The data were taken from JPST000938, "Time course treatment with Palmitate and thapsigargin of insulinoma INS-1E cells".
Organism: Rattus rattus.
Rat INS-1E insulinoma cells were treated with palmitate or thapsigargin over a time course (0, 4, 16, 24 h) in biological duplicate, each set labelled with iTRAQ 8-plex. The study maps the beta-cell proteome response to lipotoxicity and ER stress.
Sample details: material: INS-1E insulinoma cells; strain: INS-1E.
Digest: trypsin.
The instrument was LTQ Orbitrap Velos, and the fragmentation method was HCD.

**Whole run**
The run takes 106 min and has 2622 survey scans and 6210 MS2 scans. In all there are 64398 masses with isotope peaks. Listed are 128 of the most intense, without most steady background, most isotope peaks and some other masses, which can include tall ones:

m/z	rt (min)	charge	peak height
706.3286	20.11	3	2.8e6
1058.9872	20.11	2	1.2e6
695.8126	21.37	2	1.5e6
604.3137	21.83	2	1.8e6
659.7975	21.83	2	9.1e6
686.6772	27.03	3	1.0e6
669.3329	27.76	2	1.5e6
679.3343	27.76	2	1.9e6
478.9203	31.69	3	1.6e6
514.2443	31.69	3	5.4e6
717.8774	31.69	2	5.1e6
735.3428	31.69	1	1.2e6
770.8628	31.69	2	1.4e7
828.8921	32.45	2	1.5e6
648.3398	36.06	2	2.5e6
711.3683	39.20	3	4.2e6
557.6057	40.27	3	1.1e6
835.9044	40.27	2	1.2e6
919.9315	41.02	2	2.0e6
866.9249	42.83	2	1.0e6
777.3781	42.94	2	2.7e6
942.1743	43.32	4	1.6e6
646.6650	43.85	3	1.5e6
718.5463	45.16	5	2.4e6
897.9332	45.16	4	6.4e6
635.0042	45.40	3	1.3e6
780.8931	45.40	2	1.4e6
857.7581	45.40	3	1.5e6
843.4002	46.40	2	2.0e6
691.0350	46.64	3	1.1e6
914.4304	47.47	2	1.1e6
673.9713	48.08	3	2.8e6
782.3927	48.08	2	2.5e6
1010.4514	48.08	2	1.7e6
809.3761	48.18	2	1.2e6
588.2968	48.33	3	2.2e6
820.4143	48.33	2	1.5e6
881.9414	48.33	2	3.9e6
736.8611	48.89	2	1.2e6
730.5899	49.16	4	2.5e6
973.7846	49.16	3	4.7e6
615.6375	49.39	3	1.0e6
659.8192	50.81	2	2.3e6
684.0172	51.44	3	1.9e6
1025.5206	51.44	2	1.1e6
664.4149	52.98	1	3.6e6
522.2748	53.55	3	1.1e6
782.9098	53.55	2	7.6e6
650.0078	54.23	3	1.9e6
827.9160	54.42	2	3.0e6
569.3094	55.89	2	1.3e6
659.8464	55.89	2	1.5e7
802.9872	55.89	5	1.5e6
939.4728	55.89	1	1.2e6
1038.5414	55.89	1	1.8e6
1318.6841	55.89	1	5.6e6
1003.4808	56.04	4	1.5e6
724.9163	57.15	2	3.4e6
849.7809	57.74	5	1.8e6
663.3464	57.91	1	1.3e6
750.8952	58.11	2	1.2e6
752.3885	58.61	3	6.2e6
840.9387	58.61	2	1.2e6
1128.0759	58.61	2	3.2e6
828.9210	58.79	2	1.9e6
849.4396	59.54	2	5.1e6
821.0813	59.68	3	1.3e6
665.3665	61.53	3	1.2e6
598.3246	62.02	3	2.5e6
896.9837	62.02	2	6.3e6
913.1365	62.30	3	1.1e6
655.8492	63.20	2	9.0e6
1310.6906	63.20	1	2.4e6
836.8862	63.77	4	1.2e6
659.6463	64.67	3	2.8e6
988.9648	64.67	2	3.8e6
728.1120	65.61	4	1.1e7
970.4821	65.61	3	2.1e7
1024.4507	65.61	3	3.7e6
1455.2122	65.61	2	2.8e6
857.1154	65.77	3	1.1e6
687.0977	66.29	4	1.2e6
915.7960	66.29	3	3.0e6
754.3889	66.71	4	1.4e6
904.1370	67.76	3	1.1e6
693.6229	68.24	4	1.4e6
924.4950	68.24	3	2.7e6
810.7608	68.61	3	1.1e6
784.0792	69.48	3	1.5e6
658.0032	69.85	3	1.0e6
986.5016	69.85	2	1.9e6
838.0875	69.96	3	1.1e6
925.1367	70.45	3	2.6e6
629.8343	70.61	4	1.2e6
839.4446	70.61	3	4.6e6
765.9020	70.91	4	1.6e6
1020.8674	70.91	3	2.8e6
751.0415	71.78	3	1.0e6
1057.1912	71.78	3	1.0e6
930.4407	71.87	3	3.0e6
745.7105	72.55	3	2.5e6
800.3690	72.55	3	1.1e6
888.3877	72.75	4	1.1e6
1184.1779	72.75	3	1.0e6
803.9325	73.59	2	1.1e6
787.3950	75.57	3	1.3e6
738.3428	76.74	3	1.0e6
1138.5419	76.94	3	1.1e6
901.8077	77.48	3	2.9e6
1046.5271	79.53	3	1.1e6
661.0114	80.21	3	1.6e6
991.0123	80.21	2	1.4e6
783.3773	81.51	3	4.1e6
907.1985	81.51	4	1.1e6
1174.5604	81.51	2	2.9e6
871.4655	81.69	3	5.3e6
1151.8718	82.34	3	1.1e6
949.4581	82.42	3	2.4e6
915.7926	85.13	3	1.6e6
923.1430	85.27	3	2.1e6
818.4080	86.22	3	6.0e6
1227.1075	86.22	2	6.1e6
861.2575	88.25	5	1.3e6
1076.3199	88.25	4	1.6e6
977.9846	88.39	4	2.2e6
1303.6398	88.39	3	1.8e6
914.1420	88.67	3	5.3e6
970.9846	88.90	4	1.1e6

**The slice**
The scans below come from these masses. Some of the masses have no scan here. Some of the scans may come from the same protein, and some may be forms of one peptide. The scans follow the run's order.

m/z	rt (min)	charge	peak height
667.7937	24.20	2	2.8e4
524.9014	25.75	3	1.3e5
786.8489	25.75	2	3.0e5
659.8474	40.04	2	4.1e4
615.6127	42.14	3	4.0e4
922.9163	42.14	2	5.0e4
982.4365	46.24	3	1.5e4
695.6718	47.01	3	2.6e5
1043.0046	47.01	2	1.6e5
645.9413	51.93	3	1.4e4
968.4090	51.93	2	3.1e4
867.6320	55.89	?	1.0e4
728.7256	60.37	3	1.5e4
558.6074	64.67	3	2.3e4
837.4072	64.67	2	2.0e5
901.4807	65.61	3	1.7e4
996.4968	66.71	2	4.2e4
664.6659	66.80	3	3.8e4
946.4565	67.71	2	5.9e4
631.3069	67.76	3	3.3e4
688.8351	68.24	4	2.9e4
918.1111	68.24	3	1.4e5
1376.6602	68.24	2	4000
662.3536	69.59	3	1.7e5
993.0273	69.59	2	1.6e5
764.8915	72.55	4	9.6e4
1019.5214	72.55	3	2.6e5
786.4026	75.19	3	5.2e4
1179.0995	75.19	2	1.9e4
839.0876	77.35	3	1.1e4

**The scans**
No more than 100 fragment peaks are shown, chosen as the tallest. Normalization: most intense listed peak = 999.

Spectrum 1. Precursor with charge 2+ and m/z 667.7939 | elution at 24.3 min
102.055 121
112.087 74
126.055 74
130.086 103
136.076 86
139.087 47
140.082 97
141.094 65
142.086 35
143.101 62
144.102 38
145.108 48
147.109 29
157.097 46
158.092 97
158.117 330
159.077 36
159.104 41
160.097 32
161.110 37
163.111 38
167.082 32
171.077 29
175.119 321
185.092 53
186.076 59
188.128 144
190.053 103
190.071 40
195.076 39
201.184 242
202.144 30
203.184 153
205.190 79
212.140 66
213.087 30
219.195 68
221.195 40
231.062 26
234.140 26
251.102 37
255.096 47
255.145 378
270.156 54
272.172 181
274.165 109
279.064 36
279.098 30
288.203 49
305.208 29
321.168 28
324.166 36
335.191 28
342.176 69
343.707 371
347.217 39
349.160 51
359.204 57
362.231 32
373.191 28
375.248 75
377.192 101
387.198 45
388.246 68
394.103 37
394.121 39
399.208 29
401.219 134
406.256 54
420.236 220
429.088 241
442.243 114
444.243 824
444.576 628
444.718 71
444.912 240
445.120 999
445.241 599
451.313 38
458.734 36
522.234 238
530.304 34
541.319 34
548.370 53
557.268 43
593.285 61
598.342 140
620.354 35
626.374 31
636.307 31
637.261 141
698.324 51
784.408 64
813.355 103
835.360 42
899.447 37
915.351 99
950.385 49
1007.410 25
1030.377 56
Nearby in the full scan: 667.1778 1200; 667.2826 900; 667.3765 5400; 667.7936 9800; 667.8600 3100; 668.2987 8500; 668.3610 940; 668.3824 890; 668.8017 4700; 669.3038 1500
Candidate peptides:
1. [iTRAQ8plex]-DYDDM[Dioxidation]SPR [good]
Fragment annotation: 112.087 [imm. R-NH3], 136.076 [imm. Y], 158.092 [y1-NH3+], 175.119 [y1+], 255.145 [y2-NH3+], 272.172 [y2+], 305.208 [intact tag], 342.176 [y3-NH3+], 359.204 [y3+], 420.236 [b1+], 522.234 [y4+], 637.261 [y5+], 698.324 [b3+], 813.355 [b4+], 915.351 [y7+]

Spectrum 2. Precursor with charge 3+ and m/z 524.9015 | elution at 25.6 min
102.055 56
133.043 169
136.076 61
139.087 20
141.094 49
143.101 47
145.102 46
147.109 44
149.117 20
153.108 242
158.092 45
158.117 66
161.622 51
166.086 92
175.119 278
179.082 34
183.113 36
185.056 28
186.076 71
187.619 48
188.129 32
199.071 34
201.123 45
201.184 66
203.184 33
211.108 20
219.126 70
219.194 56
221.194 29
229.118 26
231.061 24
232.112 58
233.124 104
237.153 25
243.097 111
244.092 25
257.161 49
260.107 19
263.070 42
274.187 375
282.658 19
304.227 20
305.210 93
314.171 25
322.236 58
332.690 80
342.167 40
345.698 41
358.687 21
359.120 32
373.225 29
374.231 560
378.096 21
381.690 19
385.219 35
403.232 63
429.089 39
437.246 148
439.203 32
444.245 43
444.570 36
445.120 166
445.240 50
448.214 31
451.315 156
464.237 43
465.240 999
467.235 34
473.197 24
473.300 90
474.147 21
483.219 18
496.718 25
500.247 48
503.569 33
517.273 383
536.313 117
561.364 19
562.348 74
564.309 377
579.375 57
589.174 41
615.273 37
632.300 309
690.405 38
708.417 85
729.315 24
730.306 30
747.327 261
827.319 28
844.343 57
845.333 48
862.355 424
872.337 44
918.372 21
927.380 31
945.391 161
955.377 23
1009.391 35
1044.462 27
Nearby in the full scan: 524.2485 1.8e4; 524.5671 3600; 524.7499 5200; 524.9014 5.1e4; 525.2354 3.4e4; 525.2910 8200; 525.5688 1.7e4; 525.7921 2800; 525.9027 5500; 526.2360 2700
Candidate peptides:
1. [iTRAQ8plex]-C[Carbamidomethyl]VM[Oxidation]DDDNEVR [firm]
Fragment annotation: 102.055 [imm. E], 133.043 [imm. C(cam)], 158.092 [y1-NH3+], 175.119 [y1+], 201.123 [int(EV-CO)], 211.108 [int(EV-H2O)], 229.118 [int(EV)], 231.061 [int(DD)], 244.092 [int(NE)], 257.161 [y2-NH3+], 263.070 [int(M[Oxidation]D)], 274.187 [y2+], 305.210 [intact tag], 359.120 [int(DNE)], 378.096 [int(M[Oxidation]DD)], 385.219 [y3-H2O+], 403.232 [y3+], 437.246 [a1+], 465.240 [b1+], 474.147 [int(DDNE)], 500.247 [y4-NH3+], 503.569 [prec-CH4SO+++], 517.273 [y4+], 536.313 [a2+], 564.309 [b2+], 615.273 [y5-NH3+], 632.300 [y5+], 729.315 [y6-H2O+], 730.306 [y6-NH3+], 747.327 [y6+], 844.343 [y7-H2O+], 845.333 [y7-NH3+], 862.355 [y7+], 945.391 [y8-CH4SO+], 1009.391 [y8+], 1044.462 [y9-CH4SO+]

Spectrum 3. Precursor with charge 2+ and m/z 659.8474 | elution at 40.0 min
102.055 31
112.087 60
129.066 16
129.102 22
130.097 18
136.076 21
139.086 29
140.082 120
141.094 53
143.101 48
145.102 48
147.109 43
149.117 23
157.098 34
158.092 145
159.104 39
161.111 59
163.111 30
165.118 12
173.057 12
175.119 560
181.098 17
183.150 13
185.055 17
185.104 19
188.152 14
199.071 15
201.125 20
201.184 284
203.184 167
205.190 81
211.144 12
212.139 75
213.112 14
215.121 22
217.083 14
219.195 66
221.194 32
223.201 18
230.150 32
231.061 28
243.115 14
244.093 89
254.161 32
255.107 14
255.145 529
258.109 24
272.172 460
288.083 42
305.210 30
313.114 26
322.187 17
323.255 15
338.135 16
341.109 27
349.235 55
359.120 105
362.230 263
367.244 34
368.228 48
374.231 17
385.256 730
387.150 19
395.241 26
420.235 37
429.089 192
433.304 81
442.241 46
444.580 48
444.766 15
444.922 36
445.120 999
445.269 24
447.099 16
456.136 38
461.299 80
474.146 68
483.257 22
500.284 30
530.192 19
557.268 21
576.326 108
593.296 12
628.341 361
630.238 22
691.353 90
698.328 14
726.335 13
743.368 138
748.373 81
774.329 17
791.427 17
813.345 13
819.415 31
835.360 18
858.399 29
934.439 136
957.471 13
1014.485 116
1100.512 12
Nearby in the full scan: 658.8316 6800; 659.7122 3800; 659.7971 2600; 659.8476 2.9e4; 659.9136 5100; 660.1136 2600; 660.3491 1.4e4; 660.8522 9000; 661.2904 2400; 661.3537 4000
Candidate peptides:
1. [iTRAQ8plex]-GVDDGADIPR [firm]
Fragment annotation: 112.087 [imm. R-NH3], 129.066 [int(GA)], 158.092 [y1-NH3+], 173.057 [int(DG)], 175.119 [y1+], 183.150 [int(IP-CO)], 211.144 [int(IP)], 231.061 [int(DD)], 244.093 [int(DGA)], 254.161 [y2-H2O+], 255.145 [y2-NH3+], 272.172 [y2+], 288.083 [int(DDG)], 305.210 [intact tag], 359.120 [int(DDGA)], 362.230 [b1+], 367.244 [y3-H2O+], 368.228 [y3-NH3+], 385.256 [y3+], 387.150 [int(VDDG)], 433.304 [a2+], 461.299 [b2+], 483.257 [y4-NH3+], 500.284 [y4+], 576.326 [b3+], 628.341 [y6+], 691.353 [b4+], 726.335 [y7-NH3+], 743.368 [y7+], 748.373 [b5+], 791.427 [a6+], 819.415 [b6+], 858.399 [y8+], 934.439 [b7+], 957.471 [y9+]

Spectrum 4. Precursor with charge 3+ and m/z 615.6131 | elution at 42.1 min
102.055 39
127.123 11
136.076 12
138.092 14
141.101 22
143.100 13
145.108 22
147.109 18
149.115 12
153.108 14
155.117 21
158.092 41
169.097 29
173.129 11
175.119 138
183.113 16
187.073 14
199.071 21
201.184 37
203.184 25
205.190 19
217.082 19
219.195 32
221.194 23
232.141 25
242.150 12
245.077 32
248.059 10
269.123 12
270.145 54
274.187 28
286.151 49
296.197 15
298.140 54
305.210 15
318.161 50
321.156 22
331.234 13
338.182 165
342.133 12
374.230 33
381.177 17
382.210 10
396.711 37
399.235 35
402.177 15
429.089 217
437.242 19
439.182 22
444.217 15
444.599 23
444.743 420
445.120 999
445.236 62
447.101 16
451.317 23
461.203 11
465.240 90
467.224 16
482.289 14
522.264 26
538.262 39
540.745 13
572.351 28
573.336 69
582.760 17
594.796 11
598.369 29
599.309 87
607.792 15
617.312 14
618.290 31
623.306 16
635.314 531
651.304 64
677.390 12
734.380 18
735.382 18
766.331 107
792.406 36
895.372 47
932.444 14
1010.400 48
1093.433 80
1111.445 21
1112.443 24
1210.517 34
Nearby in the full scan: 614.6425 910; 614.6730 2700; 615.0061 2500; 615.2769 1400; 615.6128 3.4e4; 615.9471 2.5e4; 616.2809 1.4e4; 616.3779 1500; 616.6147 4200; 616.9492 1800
Candidate peptides:
1. [iTRAQ8plex]-C[Carbamidomethyl]GEDEDTVPAEYR [firm]
Fragment annotation: 102.055 [imm. E], 136.076 [imm. Y], 158.092 [y1-NH3+], 175.119 [y1+], 298.140 [int(PAE)], 305.210 [intact tag], 318.161 [y5++], 321.156 [y2-NH3+], 338.182 [y2+], 437.242 [a1+], 461.203 [int(PAEY)], 465.240 [b1+], 467.224 [y3+], 522.264 [b2+], 538.262 [y4+], 617.312 [y5-H2O+], 618.290 [y5-NH3+], 623.306 [a3+], 635.314 [y5+], 651.304 [b3+], 734.380 [y6+], 766.331 [b4+], 895.372 [b5+], 932.444 [y8-H2O+], 1010.400 [b6+], 1093.433 [b7-H2O+], 1111.445 [b7+], 1112.443 [b7+ iso1], 1210.517 [b8+]

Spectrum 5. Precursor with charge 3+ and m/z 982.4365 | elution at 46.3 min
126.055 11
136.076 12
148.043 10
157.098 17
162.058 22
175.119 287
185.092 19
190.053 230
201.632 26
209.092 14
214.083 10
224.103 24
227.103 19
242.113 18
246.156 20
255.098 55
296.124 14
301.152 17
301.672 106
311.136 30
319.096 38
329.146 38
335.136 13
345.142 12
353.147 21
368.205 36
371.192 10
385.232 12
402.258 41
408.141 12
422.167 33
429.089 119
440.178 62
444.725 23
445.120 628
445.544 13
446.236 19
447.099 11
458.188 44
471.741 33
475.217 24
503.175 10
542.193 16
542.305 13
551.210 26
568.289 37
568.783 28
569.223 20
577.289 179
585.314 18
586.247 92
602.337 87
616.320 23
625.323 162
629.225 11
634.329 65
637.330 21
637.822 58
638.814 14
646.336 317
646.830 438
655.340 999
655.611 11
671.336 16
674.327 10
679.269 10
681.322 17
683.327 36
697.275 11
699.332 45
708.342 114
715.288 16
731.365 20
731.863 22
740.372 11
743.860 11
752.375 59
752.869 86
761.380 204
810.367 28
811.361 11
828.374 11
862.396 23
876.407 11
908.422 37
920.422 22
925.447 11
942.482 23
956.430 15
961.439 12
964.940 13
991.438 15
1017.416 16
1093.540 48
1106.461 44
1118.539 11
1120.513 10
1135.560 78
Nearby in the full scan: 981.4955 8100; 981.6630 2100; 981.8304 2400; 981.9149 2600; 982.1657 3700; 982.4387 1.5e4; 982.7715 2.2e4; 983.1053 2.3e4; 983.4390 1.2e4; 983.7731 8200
Candidate peptides:
1. [Acetyl]-M[Oxidation]EPSGSEQLYEDPDPGGRPQDAEARR [good]
Fragment annotation: 136.076 [imm. Y], 157.098 [int(PS-CO)], 162.058 [a1+], 175.119 [y1+], 185.092 [int(PS)], 190.053 [b1+], 201.632 [y3++], 209.092 [int(EP-H2O)], 224.103 [int(PSG-H2O)], 227.103 [int(EP)], 242.113 [int(PSG)], 255.098 [b2-CH4SO+], 301.672 [y5++], 319.096 [b2+], 329.146 [int(PSGS)], 345.142 [int(SEQ)], 368.205 [int(PGGR)], 371.192 [int(EQL)], 385.232 [y3-NH3+], 402.258 [y3+], 408.141 [int(YED)], 458.188 [int(PSGSE)], 471.741 [y8++], 503.175 [b4+], 542.193 [b5-H2O+], 585.314 [y5-NH3+], 586.247 [int(PSGSEQ)], 602.337 [y5+], 629.225 [b6-H2O+], 646.336 [y12-H2O++], 646.830 [y12-NH3++], 655.340 [y12++], 752.375 [y14-H2O++], 752.869 [y14-NH3++], 761.380 [y14++], 876.407 [y24+++], 925.447 [y8-NH3+], 942.482 [y8+], 956.430 [y17-NH3++], 964.940 [y17++], 1017.416 [b9+], 1106.461 [b20-NH3++]

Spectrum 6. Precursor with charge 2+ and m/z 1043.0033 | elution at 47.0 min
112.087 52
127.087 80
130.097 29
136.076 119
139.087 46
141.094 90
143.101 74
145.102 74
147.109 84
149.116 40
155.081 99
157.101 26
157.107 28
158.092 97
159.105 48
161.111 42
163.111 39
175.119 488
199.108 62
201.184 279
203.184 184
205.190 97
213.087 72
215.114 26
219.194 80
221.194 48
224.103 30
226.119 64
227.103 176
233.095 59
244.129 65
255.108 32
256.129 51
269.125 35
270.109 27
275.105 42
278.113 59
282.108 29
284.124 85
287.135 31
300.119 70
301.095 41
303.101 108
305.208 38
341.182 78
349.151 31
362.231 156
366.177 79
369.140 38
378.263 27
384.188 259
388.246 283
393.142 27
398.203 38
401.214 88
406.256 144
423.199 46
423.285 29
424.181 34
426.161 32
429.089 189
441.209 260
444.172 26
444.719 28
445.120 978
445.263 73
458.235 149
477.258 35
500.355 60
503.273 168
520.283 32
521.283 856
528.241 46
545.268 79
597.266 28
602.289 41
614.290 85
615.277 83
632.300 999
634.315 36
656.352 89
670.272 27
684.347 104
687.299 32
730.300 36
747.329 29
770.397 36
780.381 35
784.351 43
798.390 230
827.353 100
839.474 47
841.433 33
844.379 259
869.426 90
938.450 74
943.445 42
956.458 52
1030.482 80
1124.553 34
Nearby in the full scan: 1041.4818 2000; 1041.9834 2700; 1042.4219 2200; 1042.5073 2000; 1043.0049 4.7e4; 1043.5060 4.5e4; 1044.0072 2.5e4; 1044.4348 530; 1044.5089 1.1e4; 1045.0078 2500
Candidate peptides:
1. [iTRAQ8plex]-TDYNASVSVPDSSGPER [firm]
Fragment annotation: 112.087 [imm. R-NH3], 127.087 [int(GP-CO)], 136.076 [imm. Y], 155.081 [int(GP)], 157.107 [y1-H2O+], 158.092 [y1-NH3+], 175.119 [y1+], 199.108 [int(PE-CO)], 213.087 [int(PD)], 227.103 [int(PE)], 278.113 [int(YN)], 282.108 [int(PDS-H2O)], 284.124 [int(GPE)], 287.135 [y2-NH3+], 300.119 [int(PDS)], 305.208 [intact tag], 349.151 [int(YNA)], 378.263 [a1+], 384.188 [y3-NH3+], 393.142 [int(DYN)], 401.214 [y3+], 406.256 [b1+], 441.209 [y4-NH3+], 444.172 [int(PDSSG)], 458.235 [y4+], 503.273 [b2-H2O+], 521.283 [b2+], 528.241 [y5-NH3+], 545.268 [y5+], 614.290 [y6-H2O+], 615.277 [y6-NH3+], 632.300 [y6+], 656.352 [a3+], 684.347 [b3+], 730.300 [y7-NH3+], 747.329 [y7+], 770.397 [a4+], 780.381 [b4-H2O+], 798.390 [b4+], 827.353 [y8-NH3+], 841.433 [a5+], 844.379 [y8+], 869.426 [b5+], 938.450 [b6-H2O+], 943.445 [y9+], 956.458 [b6+], 1030.482 [y10+], 1124.553 [b8-H2O+]

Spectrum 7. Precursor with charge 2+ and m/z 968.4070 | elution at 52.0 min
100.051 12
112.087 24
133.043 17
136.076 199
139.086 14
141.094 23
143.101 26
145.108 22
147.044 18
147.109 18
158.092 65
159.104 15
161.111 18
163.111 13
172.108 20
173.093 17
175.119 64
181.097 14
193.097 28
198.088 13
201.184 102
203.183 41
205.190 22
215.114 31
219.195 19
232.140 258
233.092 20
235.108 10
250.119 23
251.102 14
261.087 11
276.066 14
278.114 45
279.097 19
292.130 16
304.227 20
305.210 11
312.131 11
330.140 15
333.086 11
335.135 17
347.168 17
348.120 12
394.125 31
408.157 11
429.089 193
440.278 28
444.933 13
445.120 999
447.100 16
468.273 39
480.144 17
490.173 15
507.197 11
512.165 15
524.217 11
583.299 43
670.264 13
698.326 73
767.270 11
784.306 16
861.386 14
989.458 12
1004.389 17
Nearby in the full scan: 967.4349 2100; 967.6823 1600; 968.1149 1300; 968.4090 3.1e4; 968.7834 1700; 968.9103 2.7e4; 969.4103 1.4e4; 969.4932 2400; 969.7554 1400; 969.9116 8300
Candidate peptides:
1. [iTRAQ8plex]-YDDYAGYNYC[Carbamidomethyl]DGR [firm]
Fragment annotation: 112.087 [imm. R-NH3], 133.043 [imm. C(cam)], 136.076 [imm. Y], 158.092 [y1-NH3+], 175.119 [y1+], 215.114 [y2-NH3+], 232.140 [y2+], 292.130 [int(YAG)], 305.210 [intact tag], 330.140 [y3-NH3+], 333.086 [int(C[Carbamidomethyl]DG)], 335.135 [int(GYN)], 347.168 [y3+], 394.125 [int(DDY)], 440.278 [a1+], 468.273 [b1+], 490.173 [y4-NH3+], 507.197 [y4+], 583.299 [b2+], 670.264 [y5+], 698.326 [b3+], 767.270 [y6-NH3+], 784.306 [y6+], 861.386 [b4+], 989.458 [b6+], 1004.389 [y8+]

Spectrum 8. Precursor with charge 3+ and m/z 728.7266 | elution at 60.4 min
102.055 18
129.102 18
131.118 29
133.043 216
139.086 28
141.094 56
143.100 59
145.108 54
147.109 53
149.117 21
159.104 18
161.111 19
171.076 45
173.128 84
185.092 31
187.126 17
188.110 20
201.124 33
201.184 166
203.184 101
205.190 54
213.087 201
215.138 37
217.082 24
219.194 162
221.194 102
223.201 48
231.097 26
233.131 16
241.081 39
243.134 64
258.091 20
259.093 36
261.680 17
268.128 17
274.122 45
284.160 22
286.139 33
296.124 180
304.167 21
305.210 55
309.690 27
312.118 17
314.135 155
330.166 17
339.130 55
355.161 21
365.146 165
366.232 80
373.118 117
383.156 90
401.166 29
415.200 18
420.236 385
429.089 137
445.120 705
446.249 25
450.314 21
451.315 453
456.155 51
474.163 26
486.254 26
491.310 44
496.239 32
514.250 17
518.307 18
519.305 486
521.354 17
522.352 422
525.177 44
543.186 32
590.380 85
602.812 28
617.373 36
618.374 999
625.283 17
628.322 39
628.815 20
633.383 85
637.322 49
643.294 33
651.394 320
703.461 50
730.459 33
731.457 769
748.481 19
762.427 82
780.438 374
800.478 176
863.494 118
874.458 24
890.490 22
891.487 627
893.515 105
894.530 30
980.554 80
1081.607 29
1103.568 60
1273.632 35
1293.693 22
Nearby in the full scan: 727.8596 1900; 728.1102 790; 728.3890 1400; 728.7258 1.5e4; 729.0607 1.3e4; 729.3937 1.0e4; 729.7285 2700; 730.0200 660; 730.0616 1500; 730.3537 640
Candidate peptides:
1. [iTRAQ8plex]-DVVIC[Carbamidomethyl]PDTSLEEAK[iTRAQ8plex] [firm]
Fragment annotation: 102.055 [imm. E], 133.043 [imm. C(cam)], 173.128 [int(SL-CO)], 185.092 [int(PD-CO)], 201.124 [int(SL)], 213.087 [int(PD)], 215.138 [int(LE-CO)], 217.082 [int(DT)], 231.097 [int(EE-CO)], 241.081 [int(EE-H2O)], 243.134 [int(LE)], 258.091 [int(C[Carbamidomethyl]P)], 259.093 [int(EE)], 261.680 [y2++], 274.122 [int(IC[Carbamidomethyl])], 296.124 [int(PDT-H2O)], 305.210 [intact tag], 314.135 [int(PDT)], 330.166 [int(SLE)], 373.118 [int(C[Carbamidomethyl]PD)], 401.166 [int(PDTS)], 420.236 [b1+], 451.315 [y1+], 474.163 [int(C[Carbamidomethyl]PDT)], 491.310 [a2+], 514.250 [int(PDTSL)], 519.305 [b2+], 522.352 [y2+], 590.380 [a3+], 618.374 [b3+], 633.383 [y3-H2O+], 643.294 [int(PDTSLE)], 651.394 [y3+], 703.461 [a4+], 731.457 [b4+], 762.427 [y4-H2O+], 780.438 [y4+], 863.494 [a5+], 874.458 [y13-NH3++], 891.487 [b5+], 893.515 [y5+], 894.530 [y5+ iso1], 980.554 [y6+], 1081.607 [y7+], 1103.568 [b7+], 1273.632 [b9-H2O+]

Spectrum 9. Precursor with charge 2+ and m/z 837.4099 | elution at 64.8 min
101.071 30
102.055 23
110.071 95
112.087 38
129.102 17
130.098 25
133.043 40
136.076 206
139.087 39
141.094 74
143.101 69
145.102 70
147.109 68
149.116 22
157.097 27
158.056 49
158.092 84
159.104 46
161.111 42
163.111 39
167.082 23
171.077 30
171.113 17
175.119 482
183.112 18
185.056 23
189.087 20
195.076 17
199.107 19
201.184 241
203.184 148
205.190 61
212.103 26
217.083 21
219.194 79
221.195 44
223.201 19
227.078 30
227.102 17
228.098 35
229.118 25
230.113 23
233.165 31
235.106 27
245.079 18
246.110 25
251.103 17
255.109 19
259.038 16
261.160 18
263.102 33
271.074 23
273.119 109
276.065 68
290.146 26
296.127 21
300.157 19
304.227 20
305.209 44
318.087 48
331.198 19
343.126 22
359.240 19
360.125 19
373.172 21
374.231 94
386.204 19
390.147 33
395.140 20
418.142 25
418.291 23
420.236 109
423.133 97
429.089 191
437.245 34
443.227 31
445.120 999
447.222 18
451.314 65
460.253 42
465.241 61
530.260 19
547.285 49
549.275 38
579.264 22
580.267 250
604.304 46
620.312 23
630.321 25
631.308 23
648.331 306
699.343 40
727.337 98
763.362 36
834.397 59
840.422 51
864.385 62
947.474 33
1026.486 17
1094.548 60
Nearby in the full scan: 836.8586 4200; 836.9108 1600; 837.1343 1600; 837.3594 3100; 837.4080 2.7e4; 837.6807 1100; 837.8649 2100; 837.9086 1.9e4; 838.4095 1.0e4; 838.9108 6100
Candidate peptides:
1. [iTRAQ8plex]-C[Carbamidomethyl]DFLADTSGLDR [firm]
Fragment annotation: 112.087 [imm. R-NH3], 133.043 [imm. C(cam)], 158.092 [y1-NH3+], 175.119 [y1+], 228.098 [int(TSG-H2O)], 246.110 [int(TSG)], 273.119 [y2-NH3+], 290.146 [y2+], 300.157 [int(LAD)], 305.209 [intact tag], 373.172 [int(SGLD)], 386.204 [y3-NH3+], 437.245 [a1+], 443.227 [y4-NH3+], 447.222 [int(DFLA)], 460.253 [y4+], 465.241 [b1+], 530.260 [y5-NH3+], 547.285 [y5+], 580.267 [b2+], 630.321 [y6-H2O+], 631.308 [y6-NH3+], 648.331 [y6+], 699.343 [a3+], 727.337 [b3+], 763.362 [y7+], 834.397 [y8+], 840.422 [b4+], 947.474 [y9+], 1026.486 [b6+], 1094.548 [y10+]

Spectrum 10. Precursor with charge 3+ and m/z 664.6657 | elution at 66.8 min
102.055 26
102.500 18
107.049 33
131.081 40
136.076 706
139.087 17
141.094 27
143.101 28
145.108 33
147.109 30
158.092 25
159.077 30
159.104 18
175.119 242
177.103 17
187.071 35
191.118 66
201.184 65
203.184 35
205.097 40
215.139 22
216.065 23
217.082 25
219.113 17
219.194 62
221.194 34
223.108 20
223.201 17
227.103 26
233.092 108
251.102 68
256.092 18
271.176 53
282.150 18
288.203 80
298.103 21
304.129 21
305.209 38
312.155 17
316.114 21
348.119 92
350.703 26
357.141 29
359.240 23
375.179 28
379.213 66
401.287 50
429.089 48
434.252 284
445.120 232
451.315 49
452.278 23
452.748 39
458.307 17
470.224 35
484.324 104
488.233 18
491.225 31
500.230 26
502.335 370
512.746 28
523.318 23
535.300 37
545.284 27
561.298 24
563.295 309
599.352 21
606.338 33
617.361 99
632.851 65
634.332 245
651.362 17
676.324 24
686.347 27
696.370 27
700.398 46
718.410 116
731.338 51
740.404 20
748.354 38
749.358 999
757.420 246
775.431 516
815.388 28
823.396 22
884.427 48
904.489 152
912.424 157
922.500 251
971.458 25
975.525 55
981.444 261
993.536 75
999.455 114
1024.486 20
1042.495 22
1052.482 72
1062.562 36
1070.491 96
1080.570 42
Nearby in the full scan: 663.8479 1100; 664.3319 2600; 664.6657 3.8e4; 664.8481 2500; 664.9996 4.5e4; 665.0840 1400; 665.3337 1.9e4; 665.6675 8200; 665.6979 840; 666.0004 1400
Candidate peptides:
1. [iTRAQ8plex]-EEADYSAFGTDTLIR [firm]
Fragment annotation: 102.055 [imm. E], 131.081 [int(SA-CO)], 136.076 [imm. Y], 158.092 [y1-NH3+], 159.077 [int(SA)], 175.119 [y1+], 177.103 [int(FG-CO)], 187.071 [int(AD)], 191.118 [int(AF-CO)], 205.097 [int(FG)], 215.139 [int(TL)], 217.082 [int(TD)], 219.113 [int(AF)], 223.108 [int(YS-CO)], 233.092 [int(YS-H2O)], 251.102 [int(YS)], 271.176 [y2-NH3+], 288.203 [y2+], 298.103 [int(EAD-H2O)], 305.209 [intact tag], 316.114 [int(EAD)], 350.703 [y6-H2O++], 379.213 [y7-H2O++], 401.287 [y3+], 434.252 [b1+], 452.748 [y8-H2O++], 484.324 [y4-H2O+], 502.335 [y4+], 535.300 [a2+], 545.284 [b2-H2O+], 563.295 [b2+], 599.352 [y5-H2O+], 606.338 [a3+], 617.361 [y5+], 634.332 [b3+], 700.398 [y6-H2O+], 718.410 [y6+], 749.358 [b4+], 757.420 [y7-H2O+], 775.431 [y7+], 884.427 [a5+], 904.489 [y8-H2O+], 912.424 [b5+], 922.500 [y8+], 971.458 [a6+], 975.525 [y9-H2O+], 981.444 [b6-H2O+], 993.536 [y9+], 999.455 [b6+], 1042.495 [a7+], 1052.482 [b7-H2O+], 1062.562 [y10-H2O+], 1070.491 [b7+], 1080.570 [y10+]

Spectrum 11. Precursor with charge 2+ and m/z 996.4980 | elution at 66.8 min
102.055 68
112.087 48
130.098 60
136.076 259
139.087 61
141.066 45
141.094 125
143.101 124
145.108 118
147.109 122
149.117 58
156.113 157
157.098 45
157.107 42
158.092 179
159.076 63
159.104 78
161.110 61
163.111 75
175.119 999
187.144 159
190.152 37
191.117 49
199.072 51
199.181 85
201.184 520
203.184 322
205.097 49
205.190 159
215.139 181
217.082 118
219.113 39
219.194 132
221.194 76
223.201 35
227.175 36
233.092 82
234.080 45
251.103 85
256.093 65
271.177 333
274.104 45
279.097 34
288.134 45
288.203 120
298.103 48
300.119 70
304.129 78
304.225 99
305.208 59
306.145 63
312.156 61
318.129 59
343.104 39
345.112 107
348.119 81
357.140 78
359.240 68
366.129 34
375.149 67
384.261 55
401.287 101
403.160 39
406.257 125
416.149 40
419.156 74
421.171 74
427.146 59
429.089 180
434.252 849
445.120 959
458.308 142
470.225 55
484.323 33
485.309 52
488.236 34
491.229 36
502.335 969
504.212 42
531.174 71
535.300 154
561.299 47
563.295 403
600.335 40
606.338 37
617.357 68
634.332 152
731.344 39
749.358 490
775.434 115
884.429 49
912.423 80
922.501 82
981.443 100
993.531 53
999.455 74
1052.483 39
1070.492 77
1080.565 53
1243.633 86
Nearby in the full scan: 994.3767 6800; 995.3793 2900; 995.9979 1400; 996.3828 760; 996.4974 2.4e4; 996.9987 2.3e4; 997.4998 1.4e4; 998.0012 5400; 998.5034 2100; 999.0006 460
Same neutral mass as scan 10, in a different charge state and at about the same time. Recurring here: that scan's y2+, y3+, y4+, y5+, y7+, y8+, y9+ and y10+.
Candidate peptides:
1. [iTRAQ8plex]-EEADYSAFGTDTLIR [firm]
Fragment annotation: 102.055 [imm. E], 112.087 [imm. R-NH3], 136.076 [imm. Y], 141.066 [int(SA-H2O)], 157.107 [y1-H2O+], 158.092 [y1-NH3+], 159.076 [int(SA)], 175.119 [y1+], 187.144 [int(TL-CO)], 191.117 [int(AF-CO)], 199.072 [int(TD-H2O)], 199.181 [int(LI-CO)], 205.097 [int(FG)], 215.139 [int(TL)], 217.082 [int(TD)], 219.113 [int(AF)], 227.175 [int(LI)], 233.092 [int(YS-H2O)], 251.103 [int(YS)], 256.093 [int(GTD-H2O)], 271.177 [y2-NH3+], 274.104 [int(GTD)], 279.097 [int(DY)], 288.134 [int(SAF-H2O)], 288.203 [y2+], 300.119 [int(TDT-H2O)], 305.208 [intact tag], 306.145 [int(SAF)], 318.129 [int(TDT)], 348.119 [int(DYS-H2O)], 366.129 [int(DYS)], 375.149 [int(GTDT)], 384.261 [y3-NH3+], 401.287 [y3+], 406.257 [a1+], 421.171 [int(FGTD)], 434.252 [b1+], 484.323 [y4-H2O+], 485.309 [y4-NH3+], 502.335 [y4+], 535.300 [a2+], 563.295 [b2+], 600.335 [y5-NH3+], 606.338 [a3+], 617.357 [y5+], 634.332 [b3+], 731.344 [b4-H2O+], 749.358 [b4+], 775.434 [y7+], 884.429 [a5+], 912.423 [b5+], 922.501 [y8+], 981.443 [b6-H2O+], 993.531 [y9+], 999.455 [b6+], 1052.483 [b7-H2O+], 1070.492 [b7+], 1080.565 [y10+], 1243.633 [y11+]

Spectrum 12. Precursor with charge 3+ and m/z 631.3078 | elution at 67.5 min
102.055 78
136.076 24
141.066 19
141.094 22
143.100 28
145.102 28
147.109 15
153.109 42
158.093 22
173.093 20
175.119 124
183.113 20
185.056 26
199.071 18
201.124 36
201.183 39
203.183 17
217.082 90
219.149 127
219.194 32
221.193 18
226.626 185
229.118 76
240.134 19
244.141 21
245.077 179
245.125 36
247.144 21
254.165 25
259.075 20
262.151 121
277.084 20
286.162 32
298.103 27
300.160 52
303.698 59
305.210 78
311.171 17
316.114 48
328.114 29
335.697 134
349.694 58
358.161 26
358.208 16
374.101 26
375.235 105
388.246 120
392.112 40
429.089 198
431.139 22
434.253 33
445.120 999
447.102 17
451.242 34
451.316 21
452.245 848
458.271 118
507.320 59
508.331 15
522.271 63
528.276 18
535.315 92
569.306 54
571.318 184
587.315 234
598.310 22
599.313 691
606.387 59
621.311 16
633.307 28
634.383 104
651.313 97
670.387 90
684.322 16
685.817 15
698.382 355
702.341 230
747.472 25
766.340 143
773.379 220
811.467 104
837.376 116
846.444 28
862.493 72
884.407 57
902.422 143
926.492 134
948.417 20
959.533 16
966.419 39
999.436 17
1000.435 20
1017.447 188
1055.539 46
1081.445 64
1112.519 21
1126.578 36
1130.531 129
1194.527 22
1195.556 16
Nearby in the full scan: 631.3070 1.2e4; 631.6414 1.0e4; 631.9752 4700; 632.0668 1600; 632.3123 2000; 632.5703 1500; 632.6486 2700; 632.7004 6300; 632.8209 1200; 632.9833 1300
Candidate peptides:
1. [iTRAQ8plex]-M[Oxidation]FVLDEADEM[Oxidation]LSR [firm]
Fragment annotation: 102.055 [imm. E], 158.093 [y1-NH3+], 175.119 [y1+], 244.141 [y2-H2O+], 245.125 [y2-NH3+], 262.151 [y2+], 298.103 [int(DEA-H2O)], 305.210 [intact tag], 316.114 [int(DEA)], 358.161 [int(LDE)], 358.208 [y3-NH3+], 374.101 [int(DEM[Oxidation]-H2O)], 375.235 [y3+], 392.112 [int(DEM[Oxidation])], 431.139 [int(DEAD)], 452.245 [b1+], 458.271 [y4-CH4SO+], 522.271 [y4+], 535.315 [b2-CH4SO+], 571.318 [a2+], 587.315 [y5-CH4SO+], 599.313 [b2+], 633.307 [y5-H2O+], 634.383 [b3-CH4SO+], 651.313 [y5+], 670.387 [a3+], 698.382 [b3+], 702.341 [y6-CH4SO+], 747.472 [b4-CH4SO+], 766.340 [y6+], 773.379 [y7-CH4SO+], 811.467 [b4+], 837.376 [y7+], 862.493 [b5-CH4SO+], 902.422 [y8-CH4SO+], 926.492 [b5+], 948.417 [y8-H2O+], 966.419 [y8+], 1017.447 [y9-CH4SO+], 1055.539 [b6+], 1081.445 [y9+], 1126.578 [b7+], 1130.531 [y10-CH4SO+], 1194.527 [y10+]

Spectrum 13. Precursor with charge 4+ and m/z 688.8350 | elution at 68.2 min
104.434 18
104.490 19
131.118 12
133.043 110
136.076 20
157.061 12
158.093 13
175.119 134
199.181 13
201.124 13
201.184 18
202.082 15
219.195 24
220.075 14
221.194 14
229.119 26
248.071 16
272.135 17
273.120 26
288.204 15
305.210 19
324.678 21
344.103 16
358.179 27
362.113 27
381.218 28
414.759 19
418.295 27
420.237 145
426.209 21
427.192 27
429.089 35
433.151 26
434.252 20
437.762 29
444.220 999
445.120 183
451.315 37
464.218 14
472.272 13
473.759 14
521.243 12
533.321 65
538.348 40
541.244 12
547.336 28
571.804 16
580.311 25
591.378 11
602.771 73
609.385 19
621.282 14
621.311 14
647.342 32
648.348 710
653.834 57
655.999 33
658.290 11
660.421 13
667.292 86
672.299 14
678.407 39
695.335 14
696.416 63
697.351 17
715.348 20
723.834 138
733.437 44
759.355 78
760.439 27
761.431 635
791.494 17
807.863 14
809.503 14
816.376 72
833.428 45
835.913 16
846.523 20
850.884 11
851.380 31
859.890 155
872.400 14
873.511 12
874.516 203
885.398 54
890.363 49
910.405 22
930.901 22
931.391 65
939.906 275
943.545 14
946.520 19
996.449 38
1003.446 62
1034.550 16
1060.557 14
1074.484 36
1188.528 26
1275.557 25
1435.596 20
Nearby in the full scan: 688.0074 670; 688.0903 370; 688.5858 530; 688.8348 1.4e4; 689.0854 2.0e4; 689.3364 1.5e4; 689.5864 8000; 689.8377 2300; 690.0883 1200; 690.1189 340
Candidate peptides:
1. [iTRAQ8plex]-DIDLIC[Carbamidomethyl]SNALEYNPDRDPGDR [firm]
Fragment annotation: 133.043 [imm. C(cam)], 136.076 [imm. Y], 158.093 [y1-NH3+], 175.119 [y1+], 201.124 [int(ID-CO)], 202.082 [int(SN)], 220.075 [int(C[Carbamidomethyl]S-CO)], 229.119 [int(ID)], 248.071 [int(C[Carbamidomethyl]S)], 272.135 [y2-H2O+], 273.120 [y2-NH3+], 305.210 [intact tag], 344.103 [int(C[Carbamidomethyl]SN-H2O)], 358.179 [y6++], 362.113 [int(C[Carbamidomethyl]SN)], 420.237 [b1+], 426.209 [y4-H2O+], 427.192 [y4-NH3+], 433.151 [int(C[Carbamidomethyl]SNA)], 444.220 [y4+], 464.218 [y8++], 521.243 [y9++], 533.321 [b2+], 602.771 [y10++], 648.348 [b3+], 658.290 [y11-H2O++], 667.292 [y11++], 715.348 [y6+], 723.834 [y12++], 733.437 [a4+], 759.355 [y13++], 761.431 [b4+], 807.863 [y14-NH3++], 816.376 [y14++], 846.523 [a5+], 850.884 [y15-H2O++], 851.380 [y15-NH3++], 859.890 [y15++], 874.516 [b5+], 910.405 [y8-NH3+], 930.901 [y16-H2O++], 931.391 [y16-NH3++], 939.906 [y16++], 996.449 [y17++], 1034.550 [b6+]

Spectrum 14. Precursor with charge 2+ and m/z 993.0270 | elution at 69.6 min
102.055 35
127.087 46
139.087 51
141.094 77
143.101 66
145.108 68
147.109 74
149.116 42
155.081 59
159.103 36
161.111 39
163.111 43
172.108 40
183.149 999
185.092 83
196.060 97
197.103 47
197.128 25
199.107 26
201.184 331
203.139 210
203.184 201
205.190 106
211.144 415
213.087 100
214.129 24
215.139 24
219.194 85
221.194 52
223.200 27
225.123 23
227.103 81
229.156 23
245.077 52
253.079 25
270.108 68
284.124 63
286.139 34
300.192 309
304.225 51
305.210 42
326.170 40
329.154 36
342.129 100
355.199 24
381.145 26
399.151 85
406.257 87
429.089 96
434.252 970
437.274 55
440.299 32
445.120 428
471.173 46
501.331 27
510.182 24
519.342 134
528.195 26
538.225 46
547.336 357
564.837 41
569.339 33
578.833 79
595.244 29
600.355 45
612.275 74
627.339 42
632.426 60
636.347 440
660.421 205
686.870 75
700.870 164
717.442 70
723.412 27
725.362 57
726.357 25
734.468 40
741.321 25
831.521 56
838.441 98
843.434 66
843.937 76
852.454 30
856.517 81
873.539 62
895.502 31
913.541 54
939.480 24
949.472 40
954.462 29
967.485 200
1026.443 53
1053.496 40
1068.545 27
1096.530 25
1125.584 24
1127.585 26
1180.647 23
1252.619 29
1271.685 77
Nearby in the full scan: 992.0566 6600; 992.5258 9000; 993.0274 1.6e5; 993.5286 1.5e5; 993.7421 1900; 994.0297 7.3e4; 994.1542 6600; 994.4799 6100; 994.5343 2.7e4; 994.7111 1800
Candidate peptides:
1. [iTRAQ8plex]-ELLGRGPEDEIGDPLA [firm]
Fragment annotation: 102.055 [imm. E], 203.139 [y2+], 270.108 [int(GDP)], 284.124 [int(GPE)], 286.139 [int(IGD)], 300.192 [y3+], 305.210 [intact tag], 326.170 [int(DPL)], 342.129 [int(PED)], 399.151 [int(GPED)], 406.257 [a1+], 434.252 [b1+], 440.299 [int(LLGR)], 471.173 [int(PEDE)], 519.342 [a2+], 547.336 [b2+], 578.833 [b8++], 627.339 [b9-H2O++], 632.426 [a3+], 636.347 [b9++], 660.421 [b3+], 700.870 [b10++], 717.442 [b4+], 843.434 [b13++], 843.937 [b13++ iso1], 856.517 [b5-NH3+], 873.539 [b5+], 913.541 [b6-NH3+], 1271.685 [b9+]

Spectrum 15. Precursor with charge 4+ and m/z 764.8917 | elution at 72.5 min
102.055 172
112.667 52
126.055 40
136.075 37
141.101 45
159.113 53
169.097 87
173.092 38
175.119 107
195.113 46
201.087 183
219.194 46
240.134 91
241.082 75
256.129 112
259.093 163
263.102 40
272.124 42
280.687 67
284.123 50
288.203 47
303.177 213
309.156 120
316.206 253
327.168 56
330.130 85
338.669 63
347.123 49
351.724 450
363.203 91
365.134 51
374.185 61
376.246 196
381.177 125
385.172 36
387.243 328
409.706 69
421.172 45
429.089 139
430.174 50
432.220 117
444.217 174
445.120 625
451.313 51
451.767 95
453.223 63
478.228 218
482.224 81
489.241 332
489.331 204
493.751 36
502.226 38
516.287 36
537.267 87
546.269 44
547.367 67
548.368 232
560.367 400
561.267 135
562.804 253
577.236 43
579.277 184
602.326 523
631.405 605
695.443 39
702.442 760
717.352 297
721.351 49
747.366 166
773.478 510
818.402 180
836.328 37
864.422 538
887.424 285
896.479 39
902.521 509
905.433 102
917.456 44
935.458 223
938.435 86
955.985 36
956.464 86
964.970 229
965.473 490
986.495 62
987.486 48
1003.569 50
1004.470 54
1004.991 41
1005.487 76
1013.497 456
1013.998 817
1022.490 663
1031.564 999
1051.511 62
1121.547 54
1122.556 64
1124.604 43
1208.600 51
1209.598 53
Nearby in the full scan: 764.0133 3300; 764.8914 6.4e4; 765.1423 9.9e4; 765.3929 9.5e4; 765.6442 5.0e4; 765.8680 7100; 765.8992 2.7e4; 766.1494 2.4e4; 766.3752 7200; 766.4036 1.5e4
Candidate peptides:
1. [iTRAQ8plex]-ALAAAAEEPPPADTPAASVSAFDLGEQR [firm]
Fragment annotation: 102.055 [imm. E], 141.101 [int(PA-CO)], 169.097 [int(PA)], 173.092 [int(AE-CO)], 175.119 [y1+], 195.113 [int(PP)], 201.087 [int(AE)], 240.134 [int(PAA)], 241.082 [int(EE-H2O)], 259.093 [int(EE)], 263.102 [int(FD)], 272.124 [int(AAE)], 284.123 [int(PAD)], 303.177 [y2+], 327.168 [int(PAAS)], 330.130 [int(AEE)], 363.203 [int(PPPA)], 376.246 [b1+], 381.177 [int(PPAD)], 385.172 [int(PADT)], 421.172 [int(SAFD)], 432.220 [y3+], 478.228 [int(PPPAD)], 482.224 [int(PPADT)], 489.241 [y4+], 489.331 [b2+], 560.367 [b3+], 579.277 [int(PPPADT)], 602.326 [y5+], 631.405 [b4+], 702.442 [b5+], 717.352 [y6+], 773.478 [b6+], 864.422 [y7+], 902.521 [b7+], 917.456 [y8-H2O+], 935.458 [y8+], 956.464 [y19-NH3++], 964.970 [y19++], 965.473 [y19++ iso1], 1003.569 [a8+], 1004.470 [y9-H2O+], 1004.991 [y20-NH3++], 1005.487 [y20-NH3++ iso1], 1013.497 [y20++], 1013.998 [y20++ iso1], 1022.490 [y9+], 1031.564 [b8+], 1121.547 [y10+], 1122.556 [y10+ iso1], 1208.600 [y11+], 1209.598 [y11+ iso1]

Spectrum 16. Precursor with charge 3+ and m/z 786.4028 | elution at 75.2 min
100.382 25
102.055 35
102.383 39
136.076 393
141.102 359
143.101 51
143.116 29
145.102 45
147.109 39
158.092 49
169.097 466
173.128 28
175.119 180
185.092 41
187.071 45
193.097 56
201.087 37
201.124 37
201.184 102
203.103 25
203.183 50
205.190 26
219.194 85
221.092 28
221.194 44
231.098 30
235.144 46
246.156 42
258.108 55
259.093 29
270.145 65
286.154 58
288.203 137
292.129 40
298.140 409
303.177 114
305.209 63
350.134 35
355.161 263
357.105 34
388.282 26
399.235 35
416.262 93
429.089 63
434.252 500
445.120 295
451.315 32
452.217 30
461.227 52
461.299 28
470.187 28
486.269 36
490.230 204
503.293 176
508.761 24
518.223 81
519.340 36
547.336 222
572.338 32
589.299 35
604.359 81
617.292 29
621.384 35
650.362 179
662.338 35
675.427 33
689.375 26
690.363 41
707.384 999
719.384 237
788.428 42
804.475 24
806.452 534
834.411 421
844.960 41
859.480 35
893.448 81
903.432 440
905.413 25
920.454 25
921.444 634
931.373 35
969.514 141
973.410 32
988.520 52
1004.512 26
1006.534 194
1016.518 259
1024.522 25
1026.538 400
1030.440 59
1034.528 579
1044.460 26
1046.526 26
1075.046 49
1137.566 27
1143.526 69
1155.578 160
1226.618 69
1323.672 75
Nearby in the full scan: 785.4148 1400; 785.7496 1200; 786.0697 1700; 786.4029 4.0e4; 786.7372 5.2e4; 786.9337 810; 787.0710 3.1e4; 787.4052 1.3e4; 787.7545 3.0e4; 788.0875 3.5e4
Candidate peptides:
1. [iTRAQ8plex]-ELGDDSLPAEGYVGFSLGAR [firm]
Fragment annotation: 102.055 [imm. E], 136.076 [imm. Y], 141.102 [int(PA-CO)], 158.092 [y1-NH3+], 169.097 [int(PA)], 173.128 [int(SL-CO)], 175.119 [y1+], 187.071 [int(EG)], 193.097 [int(GY-CO)], 201.087 [int(AE)], 201.124 [int(SL)], 221.092 [int(GY)], 246.156 [y2+], 258.108 [int(AEG)], 286.154 [y3-NH3+], 292.129 [int(GFS)], 298.140 [int(PAE)], 303.177 [y3+], 305.209 [intact tag], 350.134 [int(EGY)], 355.161 [int(PAEG)], 399.235 [y4-NH3+], 416.262 [y4+], 434.252 [b1+], 486.269 [y5-NH3+], 503.293 [y5+], 518.223 [int(PAEGY)], 519.340 [a2+], 547.336 [b2+], 604.359 [b3+], 617.292 [int(PAEGYV)], 650.362 [y6+], 662.338 [y13++], 689.375 [y7-H2O+], 690.363 [y7-NH3+], 707.384 [y7+], 719.384 [b4+], 806.452 [y8+], 834.411 [b5+], 893.448 [a6+], 903.432 [b6-H2O+], 921.444 [b6+], 969.514 [y9+], 1006.534 [a7+], 1016.518 [b7-H2O+], 1026.538 [y10+], 1034.528 [b7+], 1137.566 [y11-H2O+], 1155.578 [y11+], 1226.618 [y12+], 1323.672 [y13+]

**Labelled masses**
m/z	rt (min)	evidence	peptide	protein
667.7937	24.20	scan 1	[iTRAQ8plex]-DYDDM[Dioxidation]SPR	Hnrnpk
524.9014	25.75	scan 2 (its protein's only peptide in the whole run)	[iTRAQ8plex]-C[Carbamidomethyl]VM[Oxidation]DDDNEVR	Copg1 (rests on one peptide)
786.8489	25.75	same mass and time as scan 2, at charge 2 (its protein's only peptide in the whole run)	[iTRAQ8plex]-C[Carbamidomethyl]VM[Oxidation]DDDNEVR	Copg1 (rests on one peptide)
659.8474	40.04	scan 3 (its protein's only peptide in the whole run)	[iTRAQ8plex]-GVDDGADIPR	Iqsec3 (rests on one peptide)
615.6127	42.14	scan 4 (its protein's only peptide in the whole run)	[iTRAQ8plex]-C[Carbamidomethyl]GEDEDTVPAEYR	Cast (rests on one peptide)
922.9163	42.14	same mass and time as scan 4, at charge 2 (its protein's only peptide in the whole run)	[iTRAQ8plex]-C[Carbamidomethyl]GEDEDTVPAEYR	Cast (rests on one peptide)
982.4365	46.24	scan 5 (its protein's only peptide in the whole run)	[Acetyl]-M[Oxidation]EPSGSEQLYEDPDPGGRPQDAEARR	Tmcc1 (rests on one peptide)
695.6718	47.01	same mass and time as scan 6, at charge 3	[iTRAQ8plex]-TDYNASVSVPDSSGPER	Hnrnpk
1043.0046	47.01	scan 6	[iTRAQ8plex]-TDYNASVSVPDSSGPER	Hnrnpk
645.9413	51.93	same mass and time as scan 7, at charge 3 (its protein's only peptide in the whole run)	[iTRAQ8plex]-YDDYAGYNYC[Carbamidomethyl]DGR	Slc41a2 (rests on one peptide)
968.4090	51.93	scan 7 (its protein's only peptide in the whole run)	[iTRAQ8plex]-YDDYAGYNYC[Carbamidomethyl]DGR	Slc41a2 (rests on one peptide)
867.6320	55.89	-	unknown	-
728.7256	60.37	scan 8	[iTRAQ8plex]-DVVIC[Carbamidomethyl]PDTSLEEAK[iTRAQ8plex]	Park7
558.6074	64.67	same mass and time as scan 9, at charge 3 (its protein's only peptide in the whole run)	[iTRAQ8plex]-C[Carbamidomethyl]DFLADTSGLDR	Zfp280c (rests on one peptide)
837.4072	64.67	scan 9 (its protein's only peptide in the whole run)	[iTRAQ8plex]-C[Carbamidomethyl]DFLADTSGLDR	Zfp280c (rests on one peptide)
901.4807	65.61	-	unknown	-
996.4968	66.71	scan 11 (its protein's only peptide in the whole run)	[iTRAQ8plex]-EEADYSAFGTDTLIR	Pard6b (rests on one peptide)
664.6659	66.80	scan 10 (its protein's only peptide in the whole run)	[iTRAQ8plex]-EEADYSAFGTDTLIR	Pard6b (rests on one peptide)
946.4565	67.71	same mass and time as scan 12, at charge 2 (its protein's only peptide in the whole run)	[iTRAQ8plex]-M[Oxidation]FVLDEADEM[Oxidation]LSR	Eif4a1 (rests on one peptide)
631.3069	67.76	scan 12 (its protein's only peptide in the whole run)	[iTRAQ8plex]-M[Oxidation]FVLDEADEM[Oxidation]LSR	Eif4a1 (rests on one peptide)
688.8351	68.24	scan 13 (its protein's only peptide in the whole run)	[iTRAQ8plex]-DIDLIC[Carbamidomethyl]SNALEYNPDRDPGDR	Atad2 (rests on one peptide)
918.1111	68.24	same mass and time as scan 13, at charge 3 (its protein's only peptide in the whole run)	[iTRAQ8plex]-DIDLIC[Carbamidomethyl]SNALEYNPDRDPGDR	Atad2 (rests on one peptide)
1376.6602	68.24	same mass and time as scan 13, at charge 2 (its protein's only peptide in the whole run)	[iTRAQ8plex]-DIDLIC[Carbamidomethyl]SNALEYNPDRDPGDR	Atad2 (rests on one peptide)
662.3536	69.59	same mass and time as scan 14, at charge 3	[iTRAQ8plex]-ELLGRGPEDEIGDPLA	Lrp1
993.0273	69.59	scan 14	[iTRAQ8plex]-ELLGRGPEDEIGDPLA	Lrp1
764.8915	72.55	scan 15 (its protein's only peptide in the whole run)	[iTRAQ8plex]-ALAAAAEEPPPADTPAASVSAFDLGEQR	Cenpv (rests on one peptide)
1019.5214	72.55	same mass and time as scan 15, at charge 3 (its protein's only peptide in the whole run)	[iTRAQ8plex]-ALAAAAEEPPPADTPAASVSAFDLGEQR	Cenpv (rests on one peptide)
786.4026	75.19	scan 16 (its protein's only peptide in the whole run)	[iTRAQ8plex]-ELGDDSLPAEGYVGFSLGAR	Ank3 (rests on one peptide)
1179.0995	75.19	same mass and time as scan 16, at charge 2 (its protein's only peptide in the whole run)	[iTRAQ8plex]-ELGDDSLPAEGYVGFSLGAR	Ank3 (rests on one peptide)
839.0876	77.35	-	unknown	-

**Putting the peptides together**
- Scans 1 and 6: 2 peptides of Heterogeneous nuclear ribonucleoprotein K (Hnrnpk, P61980, Rattus norvegicus). These scans cover residues 70-86 and 279-286 of its 463 residues.